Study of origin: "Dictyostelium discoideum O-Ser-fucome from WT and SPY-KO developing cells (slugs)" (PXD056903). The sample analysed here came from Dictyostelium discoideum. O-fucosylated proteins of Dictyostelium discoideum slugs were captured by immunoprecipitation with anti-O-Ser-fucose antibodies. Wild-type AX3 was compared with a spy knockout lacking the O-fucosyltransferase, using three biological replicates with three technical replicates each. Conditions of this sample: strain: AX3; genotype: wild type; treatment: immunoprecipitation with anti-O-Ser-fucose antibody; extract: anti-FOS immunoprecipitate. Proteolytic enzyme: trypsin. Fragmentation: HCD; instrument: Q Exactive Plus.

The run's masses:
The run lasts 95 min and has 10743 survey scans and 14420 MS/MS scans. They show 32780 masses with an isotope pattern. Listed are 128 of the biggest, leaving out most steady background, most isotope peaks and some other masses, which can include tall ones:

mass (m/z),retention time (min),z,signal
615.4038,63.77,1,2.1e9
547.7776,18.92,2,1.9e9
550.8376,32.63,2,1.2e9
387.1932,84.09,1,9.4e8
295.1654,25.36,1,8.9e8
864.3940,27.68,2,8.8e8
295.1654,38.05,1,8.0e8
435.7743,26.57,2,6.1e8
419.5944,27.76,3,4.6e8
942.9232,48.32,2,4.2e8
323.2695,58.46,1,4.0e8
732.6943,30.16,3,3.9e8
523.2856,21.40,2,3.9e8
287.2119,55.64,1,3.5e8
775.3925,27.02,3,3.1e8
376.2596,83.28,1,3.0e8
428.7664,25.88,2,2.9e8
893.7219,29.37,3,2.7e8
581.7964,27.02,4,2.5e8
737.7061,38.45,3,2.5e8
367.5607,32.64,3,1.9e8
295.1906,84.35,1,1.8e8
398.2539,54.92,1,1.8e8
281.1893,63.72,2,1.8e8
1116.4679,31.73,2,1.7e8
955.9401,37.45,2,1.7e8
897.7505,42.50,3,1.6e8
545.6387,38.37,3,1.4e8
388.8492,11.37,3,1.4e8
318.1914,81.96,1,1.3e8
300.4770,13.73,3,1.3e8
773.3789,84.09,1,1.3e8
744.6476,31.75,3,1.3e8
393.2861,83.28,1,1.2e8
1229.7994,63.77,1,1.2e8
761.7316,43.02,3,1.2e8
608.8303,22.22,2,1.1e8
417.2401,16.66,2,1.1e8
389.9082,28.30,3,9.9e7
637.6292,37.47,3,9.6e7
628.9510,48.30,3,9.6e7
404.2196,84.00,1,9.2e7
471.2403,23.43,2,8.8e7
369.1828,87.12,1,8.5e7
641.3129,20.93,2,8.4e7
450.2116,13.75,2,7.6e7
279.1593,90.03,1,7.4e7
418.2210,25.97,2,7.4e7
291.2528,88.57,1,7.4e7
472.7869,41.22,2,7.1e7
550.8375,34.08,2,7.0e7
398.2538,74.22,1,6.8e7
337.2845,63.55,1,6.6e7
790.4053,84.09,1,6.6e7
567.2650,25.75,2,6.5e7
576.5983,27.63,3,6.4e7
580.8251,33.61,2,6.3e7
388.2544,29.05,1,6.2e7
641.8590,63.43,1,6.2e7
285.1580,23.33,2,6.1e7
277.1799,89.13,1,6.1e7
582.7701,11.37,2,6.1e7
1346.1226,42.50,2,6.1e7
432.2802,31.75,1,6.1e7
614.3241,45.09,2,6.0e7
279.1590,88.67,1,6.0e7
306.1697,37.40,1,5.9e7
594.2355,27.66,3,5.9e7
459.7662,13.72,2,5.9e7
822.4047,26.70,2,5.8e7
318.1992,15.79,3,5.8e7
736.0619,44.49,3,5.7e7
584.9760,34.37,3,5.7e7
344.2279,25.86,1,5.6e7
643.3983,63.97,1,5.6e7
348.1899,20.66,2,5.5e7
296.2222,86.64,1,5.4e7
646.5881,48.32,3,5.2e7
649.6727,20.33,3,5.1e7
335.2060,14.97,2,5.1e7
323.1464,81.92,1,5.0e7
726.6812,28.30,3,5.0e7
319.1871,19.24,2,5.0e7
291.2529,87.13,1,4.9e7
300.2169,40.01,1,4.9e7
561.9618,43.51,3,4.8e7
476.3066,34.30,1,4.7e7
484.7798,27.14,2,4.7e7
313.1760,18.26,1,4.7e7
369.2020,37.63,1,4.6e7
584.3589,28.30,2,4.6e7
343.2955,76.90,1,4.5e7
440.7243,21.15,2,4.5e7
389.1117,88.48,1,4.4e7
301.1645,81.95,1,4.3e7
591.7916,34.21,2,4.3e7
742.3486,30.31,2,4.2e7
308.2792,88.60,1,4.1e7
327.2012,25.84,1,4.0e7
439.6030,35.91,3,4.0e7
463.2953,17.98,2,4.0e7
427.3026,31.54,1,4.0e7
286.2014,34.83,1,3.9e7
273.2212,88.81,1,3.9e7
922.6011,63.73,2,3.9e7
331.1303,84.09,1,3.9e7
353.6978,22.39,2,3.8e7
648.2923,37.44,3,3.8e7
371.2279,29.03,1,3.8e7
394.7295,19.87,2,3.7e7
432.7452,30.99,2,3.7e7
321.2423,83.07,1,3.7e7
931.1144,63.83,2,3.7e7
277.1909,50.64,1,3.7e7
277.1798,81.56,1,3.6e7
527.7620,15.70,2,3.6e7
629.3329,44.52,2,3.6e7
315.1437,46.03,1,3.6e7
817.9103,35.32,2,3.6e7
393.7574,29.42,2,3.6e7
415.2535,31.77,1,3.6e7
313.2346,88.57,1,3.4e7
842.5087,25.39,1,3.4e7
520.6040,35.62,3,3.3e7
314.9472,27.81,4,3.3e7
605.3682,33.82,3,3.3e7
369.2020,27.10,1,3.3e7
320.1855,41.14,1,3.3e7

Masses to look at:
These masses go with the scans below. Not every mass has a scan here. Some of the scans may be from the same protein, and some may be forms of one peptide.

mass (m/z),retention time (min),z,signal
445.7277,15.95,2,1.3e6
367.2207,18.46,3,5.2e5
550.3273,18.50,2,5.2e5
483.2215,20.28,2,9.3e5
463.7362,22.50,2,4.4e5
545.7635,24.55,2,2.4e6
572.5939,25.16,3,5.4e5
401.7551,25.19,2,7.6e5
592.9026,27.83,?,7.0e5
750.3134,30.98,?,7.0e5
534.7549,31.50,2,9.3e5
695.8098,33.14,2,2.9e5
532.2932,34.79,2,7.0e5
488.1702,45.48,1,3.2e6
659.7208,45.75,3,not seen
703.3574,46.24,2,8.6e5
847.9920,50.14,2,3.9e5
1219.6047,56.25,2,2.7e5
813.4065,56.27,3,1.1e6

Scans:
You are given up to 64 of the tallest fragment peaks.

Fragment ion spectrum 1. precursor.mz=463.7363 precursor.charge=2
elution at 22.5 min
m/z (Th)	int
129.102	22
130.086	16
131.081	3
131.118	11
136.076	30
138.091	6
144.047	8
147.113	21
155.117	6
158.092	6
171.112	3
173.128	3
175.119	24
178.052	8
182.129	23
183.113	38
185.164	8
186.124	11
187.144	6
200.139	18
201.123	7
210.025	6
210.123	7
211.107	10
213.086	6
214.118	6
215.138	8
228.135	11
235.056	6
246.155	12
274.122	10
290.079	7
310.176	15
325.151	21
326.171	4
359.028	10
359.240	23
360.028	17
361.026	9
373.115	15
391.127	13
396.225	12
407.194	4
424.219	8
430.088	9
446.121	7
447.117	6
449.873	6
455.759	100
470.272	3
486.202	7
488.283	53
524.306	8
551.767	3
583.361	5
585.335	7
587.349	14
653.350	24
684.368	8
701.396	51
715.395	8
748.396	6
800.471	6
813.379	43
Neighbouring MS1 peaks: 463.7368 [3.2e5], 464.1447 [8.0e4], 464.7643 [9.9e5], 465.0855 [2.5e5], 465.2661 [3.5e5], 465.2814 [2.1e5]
Assigned peaks: 129.102 = y1-H2O+, 130.086 = y1-NH3+, 136.076 = Imm-Y, 147.113 = y1+, 274.122 = b2+, 310.176 = y2+, 407.194 = y6++, 486.202 = b4-H2O+, 524.306 = y4+, 653.350 = y5+, 813.379 = y6+
Leading candidate: IC[+57.0215]ETIYK (fairly high)

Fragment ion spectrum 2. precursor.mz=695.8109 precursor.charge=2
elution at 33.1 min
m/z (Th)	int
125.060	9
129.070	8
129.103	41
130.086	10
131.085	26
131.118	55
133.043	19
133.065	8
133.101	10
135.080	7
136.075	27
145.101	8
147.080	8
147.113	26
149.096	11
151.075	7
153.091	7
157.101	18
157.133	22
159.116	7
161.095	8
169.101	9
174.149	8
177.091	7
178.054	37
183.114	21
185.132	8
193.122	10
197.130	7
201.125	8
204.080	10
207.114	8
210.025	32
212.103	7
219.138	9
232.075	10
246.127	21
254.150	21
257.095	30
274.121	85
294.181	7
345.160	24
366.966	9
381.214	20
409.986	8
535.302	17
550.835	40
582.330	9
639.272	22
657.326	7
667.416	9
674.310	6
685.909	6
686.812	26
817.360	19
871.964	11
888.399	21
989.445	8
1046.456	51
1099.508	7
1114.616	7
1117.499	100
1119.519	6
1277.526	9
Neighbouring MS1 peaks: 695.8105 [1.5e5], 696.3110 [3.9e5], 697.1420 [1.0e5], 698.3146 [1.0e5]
Assigned peaks: 129.103 = y1-H2O+, 130.086 = y1-NH3+, 133.043 = Imm-C(cam), 147.113 = y1+, 204.080 = int. C[+57.0215]A-CO, 232.075 = int. C[+57.0215]A, 246.127 = a2+, 274.121 = b2+, 294.181 = y2+, 345.160 = b3+, 381.214 = y3+, 639.272 = y11++, 657.326 = y5+, 686.812 = precursor-H2O++, 817.360 = y6+, 888.399 = y7+, 989.445 = y8+, 1046.456 = y9+, 1099.508 = y10-H2O+, 1117.499 = y10+, 1277.526 = y11+
Leading candidate: LC[+57.0215]AGTAC[+57.0215]FESFK (high)

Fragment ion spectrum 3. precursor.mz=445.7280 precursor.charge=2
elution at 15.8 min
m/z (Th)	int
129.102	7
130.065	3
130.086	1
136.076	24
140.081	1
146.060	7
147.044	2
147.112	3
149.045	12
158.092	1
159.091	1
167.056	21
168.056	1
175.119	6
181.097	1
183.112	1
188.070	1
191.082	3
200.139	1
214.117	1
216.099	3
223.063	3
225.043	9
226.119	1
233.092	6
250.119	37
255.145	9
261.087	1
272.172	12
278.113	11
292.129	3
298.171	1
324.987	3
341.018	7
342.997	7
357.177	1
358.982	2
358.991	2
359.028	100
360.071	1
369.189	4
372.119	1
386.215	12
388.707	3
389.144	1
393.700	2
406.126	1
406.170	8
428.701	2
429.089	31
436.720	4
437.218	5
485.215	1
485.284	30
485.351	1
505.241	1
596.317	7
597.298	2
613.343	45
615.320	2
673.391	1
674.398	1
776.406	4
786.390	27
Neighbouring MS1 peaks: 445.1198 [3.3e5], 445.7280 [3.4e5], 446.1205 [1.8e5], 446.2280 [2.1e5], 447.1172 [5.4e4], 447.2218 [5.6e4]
Assigned peaks: 136.076 = Imm-Y, 158.092 = y1-NH3+, 175.119 = y1+, 214.117 = int. VN, 250.119 = a2+, 255.145 = y2-NH3+, 261.087 = b2-NH3+, 272.172 = y2+, 278.113 = b2+, 292.129 = int. YQ, 369.189 = y3-NH3+, 386.215 = y3+, 388.707 = y6++, 389.144 = b3-NH3+, 406.170 = b3+, 436.720 = precursor-H2O++, 437.218 = precursor-NH3++, 485.284 = y4+, 505.241 = b4+, 596.317 = y5-NH3+, 613.343 = y5+, 776.406 = y6+
Leading candidate: NYQVNPR (high)

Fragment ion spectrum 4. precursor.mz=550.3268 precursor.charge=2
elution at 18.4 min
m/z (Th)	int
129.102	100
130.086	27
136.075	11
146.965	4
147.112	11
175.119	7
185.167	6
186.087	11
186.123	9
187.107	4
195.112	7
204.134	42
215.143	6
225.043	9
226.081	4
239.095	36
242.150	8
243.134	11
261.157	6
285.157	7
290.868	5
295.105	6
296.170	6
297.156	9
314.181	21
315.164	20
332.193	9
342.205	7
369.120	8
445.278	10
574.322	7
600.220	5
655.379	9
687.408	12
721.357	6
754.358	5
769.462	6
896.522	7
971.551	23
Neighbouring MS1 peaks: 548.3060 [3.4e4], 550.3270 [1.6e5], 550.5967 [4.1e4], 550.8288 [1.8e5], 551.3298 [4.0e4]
Assigned peaks: 129.102 = y1-H2O+, 130.086 = y1-NH3+, 147.112 = y1+, 186.087 = int. GQ, 186.123 = b2+, 187.107 = y2-NH3+, 204.134 = y2+, 242.150 = int. IQ, 243.134 = int. LE, 285.157 = int. GQV, 296.170 = b3-H2O+, 297.156 = b3-NH3+, 314.181 = b3+, 315.164 = y3-NH3+, 332.193 = y3+, 342.205 = int. VLE, 445.278 = y4+, 574.322 = y5+, 655.379 = b6+, 687.408 = y6+, 896.522 = b8+, 971.551 = y9+
Leading candidate: KGQVLEIQGK (high)

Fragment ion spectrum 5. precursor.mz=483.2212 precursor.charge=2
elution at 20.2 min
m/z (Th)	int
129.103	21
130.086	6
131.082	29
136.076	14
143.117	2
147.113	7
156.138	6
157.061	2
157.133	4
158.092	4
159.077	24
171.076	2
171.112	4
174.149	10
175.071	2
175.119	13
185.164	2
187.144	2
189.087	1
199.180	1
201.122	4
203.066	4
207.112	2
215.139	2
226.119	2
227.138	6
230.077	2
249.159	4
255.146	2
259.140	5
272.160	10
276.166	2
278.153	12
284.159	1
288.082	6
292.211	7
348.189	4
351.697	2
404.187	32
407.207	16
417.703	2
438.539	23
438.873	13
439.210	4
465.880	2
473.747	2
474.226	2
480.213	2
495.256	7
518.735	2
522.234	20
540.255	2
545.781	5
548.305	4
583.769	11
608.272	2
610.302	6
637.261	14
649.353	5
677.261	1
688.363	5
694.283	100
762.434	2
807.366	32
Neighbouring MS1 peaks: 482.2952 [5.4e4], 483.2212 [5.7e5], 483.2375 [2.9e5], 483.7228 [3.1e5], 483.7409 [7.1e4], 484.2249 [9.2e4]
Assigned peaks: 131.082 = a2+, 143.117 = int. IG-CO, 158.092 = y1-NH3+, 159.077 = b2+, 171.112 = int. IG, 175.119 = y1+, 259.140 = y2-NH3+, 272.160 = b3+, 276.166 = y2+, 288.082 = int. GDD, 404.187 = y7++, 407.207 = y3+, 522.234 = y4+, 637.261 = y5+, 677.261 = y6-NH3+, 694.283 = y6+, 807.366 = y7+
Leading candidate: SAIGDDMTR (high)

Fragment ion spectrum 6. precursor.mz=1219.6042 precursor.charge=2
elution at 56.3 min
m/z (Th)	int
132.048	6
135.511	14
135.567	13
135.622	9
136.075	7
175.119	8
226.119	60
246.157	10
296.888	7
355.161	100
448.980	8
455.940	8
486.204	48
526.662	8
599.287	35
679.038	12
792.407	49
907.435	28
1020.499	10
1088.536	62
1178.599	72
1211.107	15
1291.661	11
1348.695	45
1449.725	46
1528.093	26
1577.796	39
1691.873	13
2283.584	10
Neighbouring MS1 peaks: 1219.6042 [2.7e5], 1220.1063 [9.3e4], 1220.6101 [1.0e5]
Assigned peaks: 136.075 = Imm-Y, 175.119 = y1+, 226.119 = int. PQ, 246.157 = y2+, 355.161 = int. PQE, 486.204 = int. PQEM, 599.287 = b5-H2O+, 792.407 = y7+, 907.435 = y8+, 1020.499 = y9+, 1088.536 = y20++, 1178.599 = y11+, 1211.107 = precursor-NH3++, 1291.661 = y12+, 1348.695 = y13+, 1449.725 = y14+, 1577.796 = y15+
Leading candidate: VYPQEMIQTGISAIDTMNSIAR (high)

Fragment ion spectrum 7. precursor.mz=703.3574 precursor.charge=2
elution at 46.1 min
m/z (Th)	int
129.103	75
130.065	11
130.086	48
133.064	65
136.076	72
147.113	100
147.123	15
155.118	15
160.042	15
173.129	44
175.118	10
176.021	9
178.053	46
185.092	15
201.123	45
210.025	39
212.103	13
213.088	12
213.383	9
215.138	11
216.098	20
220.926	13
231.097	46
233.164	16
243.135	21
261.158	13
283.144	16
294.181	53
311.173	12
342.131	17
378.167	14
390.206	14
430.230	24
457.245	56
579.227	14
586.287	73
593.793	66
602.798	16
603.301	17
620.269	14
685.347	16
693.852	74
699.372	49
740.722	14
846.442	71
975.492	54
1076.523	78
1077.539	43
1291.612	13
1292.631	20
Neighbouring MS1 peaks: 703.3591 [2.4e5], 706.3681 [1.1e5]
Assigned peaks: nothing assigned
Leading candidate: not identified

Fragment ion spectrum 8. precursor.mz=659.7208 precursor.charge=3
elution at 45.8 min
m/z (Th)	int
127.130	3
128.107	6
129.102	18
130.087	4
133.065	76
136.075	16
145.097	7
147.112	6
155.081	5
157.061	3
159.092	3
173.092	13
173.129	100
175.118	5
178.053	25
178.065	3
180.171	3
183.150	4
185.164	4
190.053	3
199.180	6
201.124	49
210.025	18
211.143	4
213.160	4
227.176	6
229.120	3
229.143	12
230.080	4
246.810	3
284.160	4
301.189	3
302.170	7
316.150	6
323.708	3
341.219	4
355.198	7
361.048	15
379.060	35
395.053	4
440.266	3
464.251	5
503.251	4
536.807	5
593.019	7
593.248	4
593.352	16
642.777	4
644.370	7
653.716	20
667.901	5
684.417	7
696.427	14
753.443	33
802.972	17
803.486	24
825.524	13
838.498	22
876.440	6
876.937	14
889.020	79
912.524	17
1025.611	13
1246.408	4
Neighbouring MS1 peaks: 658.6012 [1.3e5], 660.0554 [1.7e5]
Assigned peaks: 129.102 = y1-H2O+, 130.087 = y1-NH3+, 145.097 = int. TA-CO, 147.112 = y1+, 155.081 = int. GP, 173.092 = int. TA, 173.129 = a2+, 183.150 = int. PL-CO, 185.164 = int. LV-CO, 199.180 = int. IL-CO, 201.124 = b2+, 211.143 = int. PL, 213.160 = int. LV, 227.176 = int. IL, 229.120 = int. LD, 229.143 = y4++, 284.160 = b3-H2O+, 301.189 = y3+, 302.170 = b3+, 355.198 = b4-H2O+, 440.266 = y4-NH3+, 593.019 = y17+++, 653.716 = precursor-H2O+++, 667.901 = y12++, 684.417 = y6+, 696.427 = y13++, 753.443 = y14++, 802.972 = y15++, 838.498 = y16++, 889.020 = y17++, 912.524 = y8+, 1025.611 = y9+
Leading candidate: TVTAVNGPLVILDNIRGPK (high)

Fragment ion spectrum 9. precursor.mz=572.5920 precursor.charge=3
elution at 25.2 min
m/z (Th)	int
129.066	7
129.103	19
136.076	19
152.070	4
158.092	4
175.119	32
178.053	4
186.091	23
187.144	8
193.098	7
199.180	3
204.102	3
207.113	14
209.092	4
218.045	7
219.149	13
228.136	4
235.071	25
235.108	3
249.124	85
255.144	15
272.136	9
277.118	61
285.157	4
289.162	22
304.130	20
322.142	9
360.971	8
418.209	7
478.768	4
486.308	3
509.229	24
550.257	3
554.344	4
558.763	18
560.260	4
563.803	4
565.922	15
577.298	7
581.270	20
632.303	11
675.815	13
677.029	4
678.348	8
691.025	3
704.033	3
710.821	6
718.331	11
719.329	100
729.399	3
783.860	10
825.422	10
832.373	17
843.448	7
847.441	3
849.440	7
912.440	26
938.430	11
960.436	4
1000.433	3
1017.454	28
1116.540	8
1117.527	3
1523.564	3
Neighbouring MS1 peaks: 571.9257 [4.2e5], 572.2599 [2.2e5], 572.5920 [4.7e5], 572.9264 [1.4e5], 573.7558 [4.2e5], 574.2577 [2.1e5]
Assigned peaks: 136.076 = Imm-Y, 158.092 = y1-NH3+, 175.119 = y1+, 207.113 = int. SF-CO, 235.108 = int. SF, 249.124 = a2+, 272.136 = y2-NH3+, 277.118 = b2+, 285.157 = int. VGQ, 289.162 = y2+, 304.130 = int. SSF-H2O, 322.142 = int. SSF, 418.209 = y3+, 509.229 = y8++, 550.257 = y9-NH3++, 558.763 = y9++, 565.922 = precursor-H2O+++, 581.270 = y4+, 632.303 = y10++, 675.815 = y11++, 710.821 = y12-NH3++, 718.331 = y5+, 719.329 = y12++, 783.860 = y13++, 832.373 = y6+, 960.436 = y7+, 1000.433 = y8-NH3+, 1017.454 = y8+, 1116.540 = y9+
Leading candidate: FESSFVGQNHYENR with an M+2 precursor (high)

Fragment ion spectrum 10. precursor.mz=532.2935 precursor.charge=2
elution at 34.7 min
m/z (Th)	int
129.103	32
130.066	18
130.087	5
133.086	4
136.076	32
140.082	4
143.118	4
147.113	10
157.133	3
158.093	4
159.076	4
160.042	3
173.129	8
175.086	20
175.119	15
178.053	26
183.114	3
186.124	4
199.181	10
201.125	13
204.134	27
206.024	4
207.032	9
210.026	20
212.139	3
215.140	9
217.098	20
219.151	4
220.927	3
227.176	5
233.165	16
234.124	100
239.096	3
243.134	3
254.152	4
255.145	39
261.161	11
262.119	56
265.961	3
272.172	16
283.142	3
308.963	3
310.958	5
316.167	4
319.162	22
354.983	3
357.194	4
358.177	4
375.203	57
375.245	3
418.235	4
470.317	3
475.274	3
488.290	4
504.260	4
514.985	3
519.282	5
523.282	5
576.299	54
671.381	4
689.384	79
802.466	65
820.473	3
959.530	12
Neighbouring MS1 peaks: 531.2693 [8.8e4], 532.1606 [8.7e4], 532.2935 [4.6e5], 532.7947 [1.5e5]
Assigned peaks: 129.103 = y1-H2O+, 130.087 = y1-NH3+, 147.113 = y1+, 159.076 = int. GT, 173.129 = int. TV-CO, 183.114 = int. TV-H2O, 186.124 = y2-H2O+, 199.181 = int. IL-CO, 201.125 = int. TV, 204.134 = y2+, 227.176 = int. IL, 233.165 = int. FI-CO, 234.124 = a2+, 261.161 = int. FI, 262.119 = b2+, 319.162 = y3+, 357.194 = b3-H2O+, 358.177 = b3-NH3+, 375.203 = b3+, 418.235 = y4+, 475.274 = y9++, 488.290 = b4+, 519.282 = y5+, 523.282 = precursor-H2O++, 576.299 = y6+, 671.381 = y7-H2O+, 689.384 = y7+, 802.466 = y8+
Leading candidate: NFILGTVDGK (high)

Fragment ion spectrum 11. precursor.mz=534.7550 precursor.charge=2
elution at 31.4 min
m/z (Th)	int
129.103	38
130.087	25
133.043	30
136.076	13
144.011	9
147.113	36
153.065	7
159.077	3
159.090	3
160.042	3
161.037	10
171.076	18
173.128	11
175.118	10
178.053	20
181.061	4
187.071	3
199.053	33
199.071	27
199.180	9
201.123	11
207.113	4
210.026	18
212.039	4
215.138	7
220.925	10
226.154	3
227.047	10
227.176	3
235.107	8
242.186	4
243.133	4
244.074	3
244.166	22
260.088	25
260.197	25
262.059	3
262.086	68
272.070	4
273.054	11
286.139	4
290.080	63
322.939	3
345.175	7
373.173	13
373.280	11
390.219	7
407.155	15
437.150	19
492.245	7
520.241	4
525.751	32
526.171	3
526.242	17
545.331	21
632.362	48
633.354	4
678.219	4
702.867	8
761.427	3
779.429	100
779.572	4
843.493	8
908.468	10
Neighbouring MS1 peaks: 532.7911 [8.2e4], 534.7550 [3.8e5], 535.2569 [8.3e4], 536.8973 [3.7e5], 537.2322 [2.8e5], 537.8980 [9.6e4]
Assigned peaks: 129.103 = y1-H2O+, 130.087 = y1-NH3+, 133.043 = a1+, 147.113 = y1+, 199.180 = int. IL-CO, 207.113 = int. FS-CO, 227.176 = int. IL, 235.107 = int. FS, 242.186 = y2-H2O+, 260.088 = int. SGD, 260.197 = y2+, 262.086 = a2+, 272.070 = b2-H2O+, 286.139 = int. GDI, 290.080 = b2+, 373.173 = int. SGDI, 373.280 = y3+, 390.219 = y7++, 407.155 = int. FSGD, 437.150 = b3+, 525.751 = precursor-H2O++, 526.242 = precursor-NH3++, 545.331 = y5+, 632.362 = y6+, 678.219 = b6-H2O+, 779.429 = y7+, 908.468 = y8+
Leading candidate: C[+57.0215]EFSGDILK (high)

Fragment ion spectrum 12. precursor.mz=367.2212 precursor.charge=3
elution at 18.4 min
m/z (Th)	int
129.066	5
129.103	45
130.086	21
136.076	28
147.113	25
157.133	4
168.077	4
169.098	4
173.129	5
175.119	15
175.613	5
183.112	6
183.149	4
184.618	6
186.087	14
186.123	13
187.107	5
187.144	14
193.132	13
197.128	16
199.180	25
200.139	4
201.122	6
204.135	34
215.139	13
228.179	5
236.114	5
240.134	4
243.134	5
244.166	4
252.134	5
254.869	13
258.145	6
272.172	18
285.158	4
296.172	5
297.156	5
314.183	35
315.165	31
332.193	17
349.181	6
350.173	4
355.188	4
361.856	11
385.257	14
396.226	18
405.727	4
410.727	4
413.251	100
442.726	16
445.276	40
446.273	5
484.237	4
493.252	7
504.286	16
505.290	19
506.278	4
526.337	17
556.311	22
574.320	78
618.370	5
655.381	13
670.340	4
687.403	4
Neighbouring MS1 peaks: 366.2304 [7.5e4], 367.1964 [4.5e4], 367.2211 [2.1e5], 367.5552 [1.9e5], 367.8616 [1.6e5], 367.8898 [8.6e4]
Same neutral mass as scan 4, in a different charge state and at about the same time. The peaks in common include scan 4's b3+, b6+, y1+, y2+, y3+, y4+, y5+ and y6+.
Assigned peaks: 129.103 = y1-H2O+, 130.086 = y1-NH3+, 147.113 = y1+, 169.098 = b2-NH3+, 186.087 = int. GQ, 186.123 = b2+, 187.107 = y2-NH3+, 204.135 = y2+, 215.139 = int. LE-CO, 243.134 = int. LE, 285.158 = int. GQV, 296.172 = b3-H2O+, 297.156 = b3-NH3+, 314.183 = b3+, 315.165 = y3-NH3+, 332.193 = y3+, 385.257 = a4+, 396.226 = b4-NH3+, 413.251 = b4+, 445.276 = y4+, 526.337 = b5+, 556.311 = y5-H2O+, 574.320 = y5+, 655.381 = b6+, 687.403 = y6+
Leading candidate: KGQVLEIQGK (high)

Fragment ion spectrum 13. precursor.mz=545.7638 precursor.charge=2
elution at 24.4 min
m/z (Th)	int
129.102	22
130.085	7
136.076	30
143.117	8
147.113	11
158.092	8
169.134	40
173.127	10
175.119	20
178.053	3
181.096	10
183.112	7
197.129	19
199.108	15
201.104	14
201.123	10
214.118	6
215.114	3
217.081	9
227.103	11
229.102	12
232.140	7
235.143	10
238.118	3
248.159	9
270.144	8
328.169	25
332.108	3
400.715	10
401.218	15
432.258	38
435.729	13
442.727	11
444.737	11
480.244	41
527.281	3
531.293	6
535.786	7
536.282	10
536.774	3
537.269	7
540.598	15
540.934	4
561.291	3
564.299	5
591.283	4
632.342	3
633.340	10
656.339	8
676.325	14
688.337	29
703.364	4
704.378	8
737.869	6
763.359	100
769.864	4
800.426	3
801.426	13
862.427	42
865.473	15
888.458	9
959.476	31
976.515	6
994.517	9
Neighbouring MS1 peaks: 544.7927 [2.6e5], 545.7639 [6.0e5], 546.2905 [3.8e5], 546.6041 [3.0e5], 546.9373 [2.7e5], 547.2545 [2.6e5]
Assigned peaks: 158.092 = y1-NH3+, 169.134 = int. PV-CO, 173.127 = int. SL-CO, 175.119 = y1+, 183.112 = int. SL-H2O, 197.129 = int. PV, 201.104 = a2+, 201.123 = int. SL, 215.114 = y2-NH3+, 217.081 = int. SE, 229.102 = b2+, 232.140 = y2+, 328.169 = b3+, 332.108 = int. SED, 432.258 = y4+, 480.244 = y9++, 676.325 = y6+, 763.359 = y7+, 862.427 = y8+, 959.476 = y9+
Leading candidate: MPVSEDSLGR (high)

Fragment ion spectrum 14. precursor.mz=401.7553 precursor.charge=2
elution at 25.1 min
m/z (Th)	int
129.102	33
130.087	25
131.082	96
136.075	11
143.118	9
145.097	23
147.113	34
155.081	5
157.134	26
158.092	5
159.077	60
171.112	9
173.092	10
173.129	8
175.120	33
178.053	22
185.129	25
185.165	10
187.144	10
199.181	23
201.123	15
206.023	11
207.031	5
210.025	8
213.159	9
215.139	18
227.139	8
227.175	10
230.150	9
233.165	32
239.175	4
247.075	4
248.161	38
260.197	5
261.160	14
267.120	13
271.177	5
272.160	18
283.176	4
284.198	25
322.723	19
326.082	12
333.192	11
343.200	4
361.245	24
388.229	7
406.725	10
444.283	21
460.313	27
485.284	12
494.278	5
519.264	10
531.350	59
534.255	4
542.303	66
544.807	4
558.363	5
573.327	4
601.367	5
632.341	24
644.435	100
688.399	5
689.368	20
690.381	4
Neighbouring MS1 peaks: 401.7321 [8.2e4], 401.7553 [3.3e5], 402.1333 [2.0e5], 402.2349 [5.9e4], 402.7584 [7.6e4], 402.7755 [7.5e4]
Assigned peaks: 129.102 = y1-H2O+, 130.087 = y1-NH3+, 131.082 = a2+, 143.118 = int. AV-CO, 147.113 = y1+, 157.134 = int. AL-CO, 159.077 = b2+, 171.112 = int. AV, 185.129 = int. AL, 185.165 = int. VI-CO, 187.144 = int. IT-CO, 213.159 = int. VI, 215.139 = int. IT, 230.150 = y2-H2O+, 248.161 = y2+, 272.160 = b3+, 284.198 = int. LAV, 322.723 = y6++, 343.200 = b4+, 361.245 = y3+, 460.313 = y4+, 531.350 = y5+, 644.435 = y6+
Leading candidate: SALAVITK (high)

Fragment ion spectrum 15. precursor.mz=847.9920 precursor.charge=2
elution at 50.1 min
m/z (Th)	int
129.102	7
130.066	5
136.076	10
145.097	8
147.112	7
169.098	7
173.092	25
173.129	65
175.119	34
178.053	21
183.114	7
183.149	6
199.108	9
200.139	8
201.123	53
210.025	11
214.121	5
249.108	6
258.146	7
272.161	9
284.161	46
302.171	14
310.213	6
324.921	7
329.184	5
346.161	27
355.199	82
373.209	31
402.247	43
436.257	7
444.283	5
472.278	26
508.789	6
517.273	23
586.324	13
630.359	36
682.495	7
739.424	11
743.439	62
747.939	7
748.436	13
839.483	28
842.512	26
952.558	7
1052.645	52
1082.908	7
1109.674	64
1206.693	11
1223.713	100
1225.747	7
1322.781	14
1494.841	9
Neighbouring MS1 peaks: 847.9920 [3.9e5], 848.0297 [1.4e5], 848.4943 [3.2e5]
Compared with scan 8, this peptide measures about 282.17 Da lighter. Recurring here: that scan's b2+ and b3+. Moved by the same mass, divided by the ion's charge: that scan's y6+ to 402.247 (y3+ here), y8+ to 630.359 (y5+ here), y9+ to 743.439 (y6+ here), y17++ to 747.939 (y14++ here).
Assigned peaks: 145.097 = int. TA-CO, 173.092 = int. TA, 173.129 = a2+, 175.119 = y1+, 183.114 = b2-H2O+, 201.123 = b2+, 214.121 = int. VN, 272.161 = int. VTA, 284.161 = b3-H2O+, 302.171 = b3+, 310.213 = int. PLV, 355.199 = b4-H2O+, 373.209 = b4+, 402.247 = y3+, 444.283 = a5+, 472.278 = b5+, 517.273 = y4+, 586.324 = b6+, 630.359 = y5+, 739.424 = y14-NH3++, 743.439 = y6+, 747.939 = y14++, 839.483 = precursor-NH3++, 842.512 = y7+, 952.558 = b10+, 1052.645 = y9+, 1109.674 = y10+, 1206.693 = y11-NH3+, 1223.713 = y11+, 1322.781 = y12+
Leading candidate: TVTAVNGPLVILDNIR (high)

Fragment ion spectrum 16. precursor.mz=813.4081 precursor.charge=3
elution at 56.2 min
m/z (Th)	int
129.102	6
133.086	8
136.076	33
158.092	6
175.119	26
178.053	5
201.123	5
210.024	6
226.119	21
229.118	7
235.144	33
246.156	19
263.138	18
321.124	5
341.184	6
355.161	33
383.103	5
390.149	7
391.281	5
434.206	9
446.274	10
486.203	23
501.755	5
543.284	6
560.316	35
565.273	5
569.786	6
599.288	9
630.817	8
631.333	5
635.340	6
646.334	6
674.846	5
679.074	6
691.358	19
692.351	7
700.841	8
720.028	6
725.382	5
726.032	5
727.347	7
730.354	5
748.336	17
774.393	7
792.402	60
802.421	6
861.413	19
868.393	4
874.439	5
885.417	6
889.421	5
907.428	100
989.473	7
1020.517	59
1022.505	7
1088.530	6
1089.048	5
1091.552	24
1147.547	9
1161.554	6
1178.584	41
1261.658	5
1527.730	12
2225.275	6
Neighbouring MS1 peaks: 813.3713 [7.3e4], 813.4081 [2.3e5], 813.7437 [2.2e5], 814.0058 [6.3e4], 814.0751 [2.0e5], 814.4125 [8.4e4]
The same neutral mass as scan 6, in a different charge state and at about the same time. Recurring here: scan 6's y1+, y2+, y7+, y8+, y9+, y11+ and y20++.
Assigned peaks: 136.076 = Imm-Y, 158.092 = y1-NH3+, 175.119 = y1+, 201.123 = int. IS, 226.119 = int. PQ, 229.118 = int. ID, 235.144 = a2+, 246.156 = y2+, 263.138 = b2+, 355.161 = int. PQE, 446.274 = y4+, 486.203 = int. PQEM, 501.755 = y9-H2O++, 543.284 = y5-NH3+, 560.316 = y5+, 599.288 = b5-H2O+, 646.334 = y12++, 674.846 = y13++, 691.358 = y6+, 725.382 = y14++, 726.032 = y20+++, 727.347 = int. PQEMIQ, 748.336 = b6+, 774.393 = y7-H2O+, 792.402 = y7+, 861.413 = b7+, 889.421 = y8-H2O+, 907.428 = y8+, 989.473 = b8+, 1020.517 = y9+, 1088.530 = y20++, 1091.552 = y10+, 1147.547 = b10+, 1161.554 = y11-NH3+, 1178.584 = y11+
Leading candidate: VYPQEMIQTGISAIDTMNSIAR (high)

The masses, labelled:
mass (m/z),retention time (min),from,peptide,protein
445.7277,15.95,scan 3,NYQVNPR,vatB
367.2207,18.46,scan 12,KGQVLEIQGK,vatB
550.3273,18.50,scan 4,KGQVLEIQGK,vatB
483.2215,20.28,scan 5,SAIGDDMTR,vatB
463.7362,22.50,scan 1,IC[+57.0215]ETIYK,fut11
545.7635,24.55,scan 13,MPVSEDSLGR,vatB
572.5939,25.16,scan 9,FESSFVGQNHYENR with an M+2 precursor,vatB
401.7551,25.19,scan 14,SALAVITK,Uncharacterized protein (Q54UA6)
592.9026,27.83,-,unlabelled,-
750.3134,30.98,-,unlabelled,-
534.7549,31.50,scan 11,C[+57.0215]EFSGDILK,vatB
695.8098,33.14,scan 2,LC[+57.0215]AGTAC[+57.0215]FESFK,fut11
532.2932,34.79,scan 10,NFILGTVDGK,Uncharacterized protein (Q54UA6)
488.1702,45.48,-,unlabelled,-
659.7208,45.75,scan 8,TVTAVNGPLVILDNIRGPK,vatB
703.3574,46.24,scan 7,unlabelled,-
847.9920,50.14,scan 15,TVTAVNGPLVILDNIR,vatB
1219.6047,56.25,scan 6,VYPQEMIQTGISAIDTMNSIAR,vatB
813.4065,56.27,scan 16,VYPQEMIQTGISAIDTMNSIAR,vatB

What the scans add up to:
- Scans 1 and 2: 2 peptides of Fucosyltransferase (fut11, Q55FA8). These scans cover residues 534-540 and 646-657 of its 818 residues.
- Scans 3, 4, 5, 6, 8, 9, 11, 12, 13, 15 and 16: 9 peptides of V-type proton ATPase subunit B (vatB, Q76NU1). These scans cover residues 14-20, 25-43, 59-68, 88-106, 140-161, 381-389 and 435-448 of its 493 residues.
- Scans 10 and 14: 2 peptides of Uncharacterized protein (DDB_G0281185, Q54UA6). These scans cover residues 34-43 and 434-441 of its 449 residues.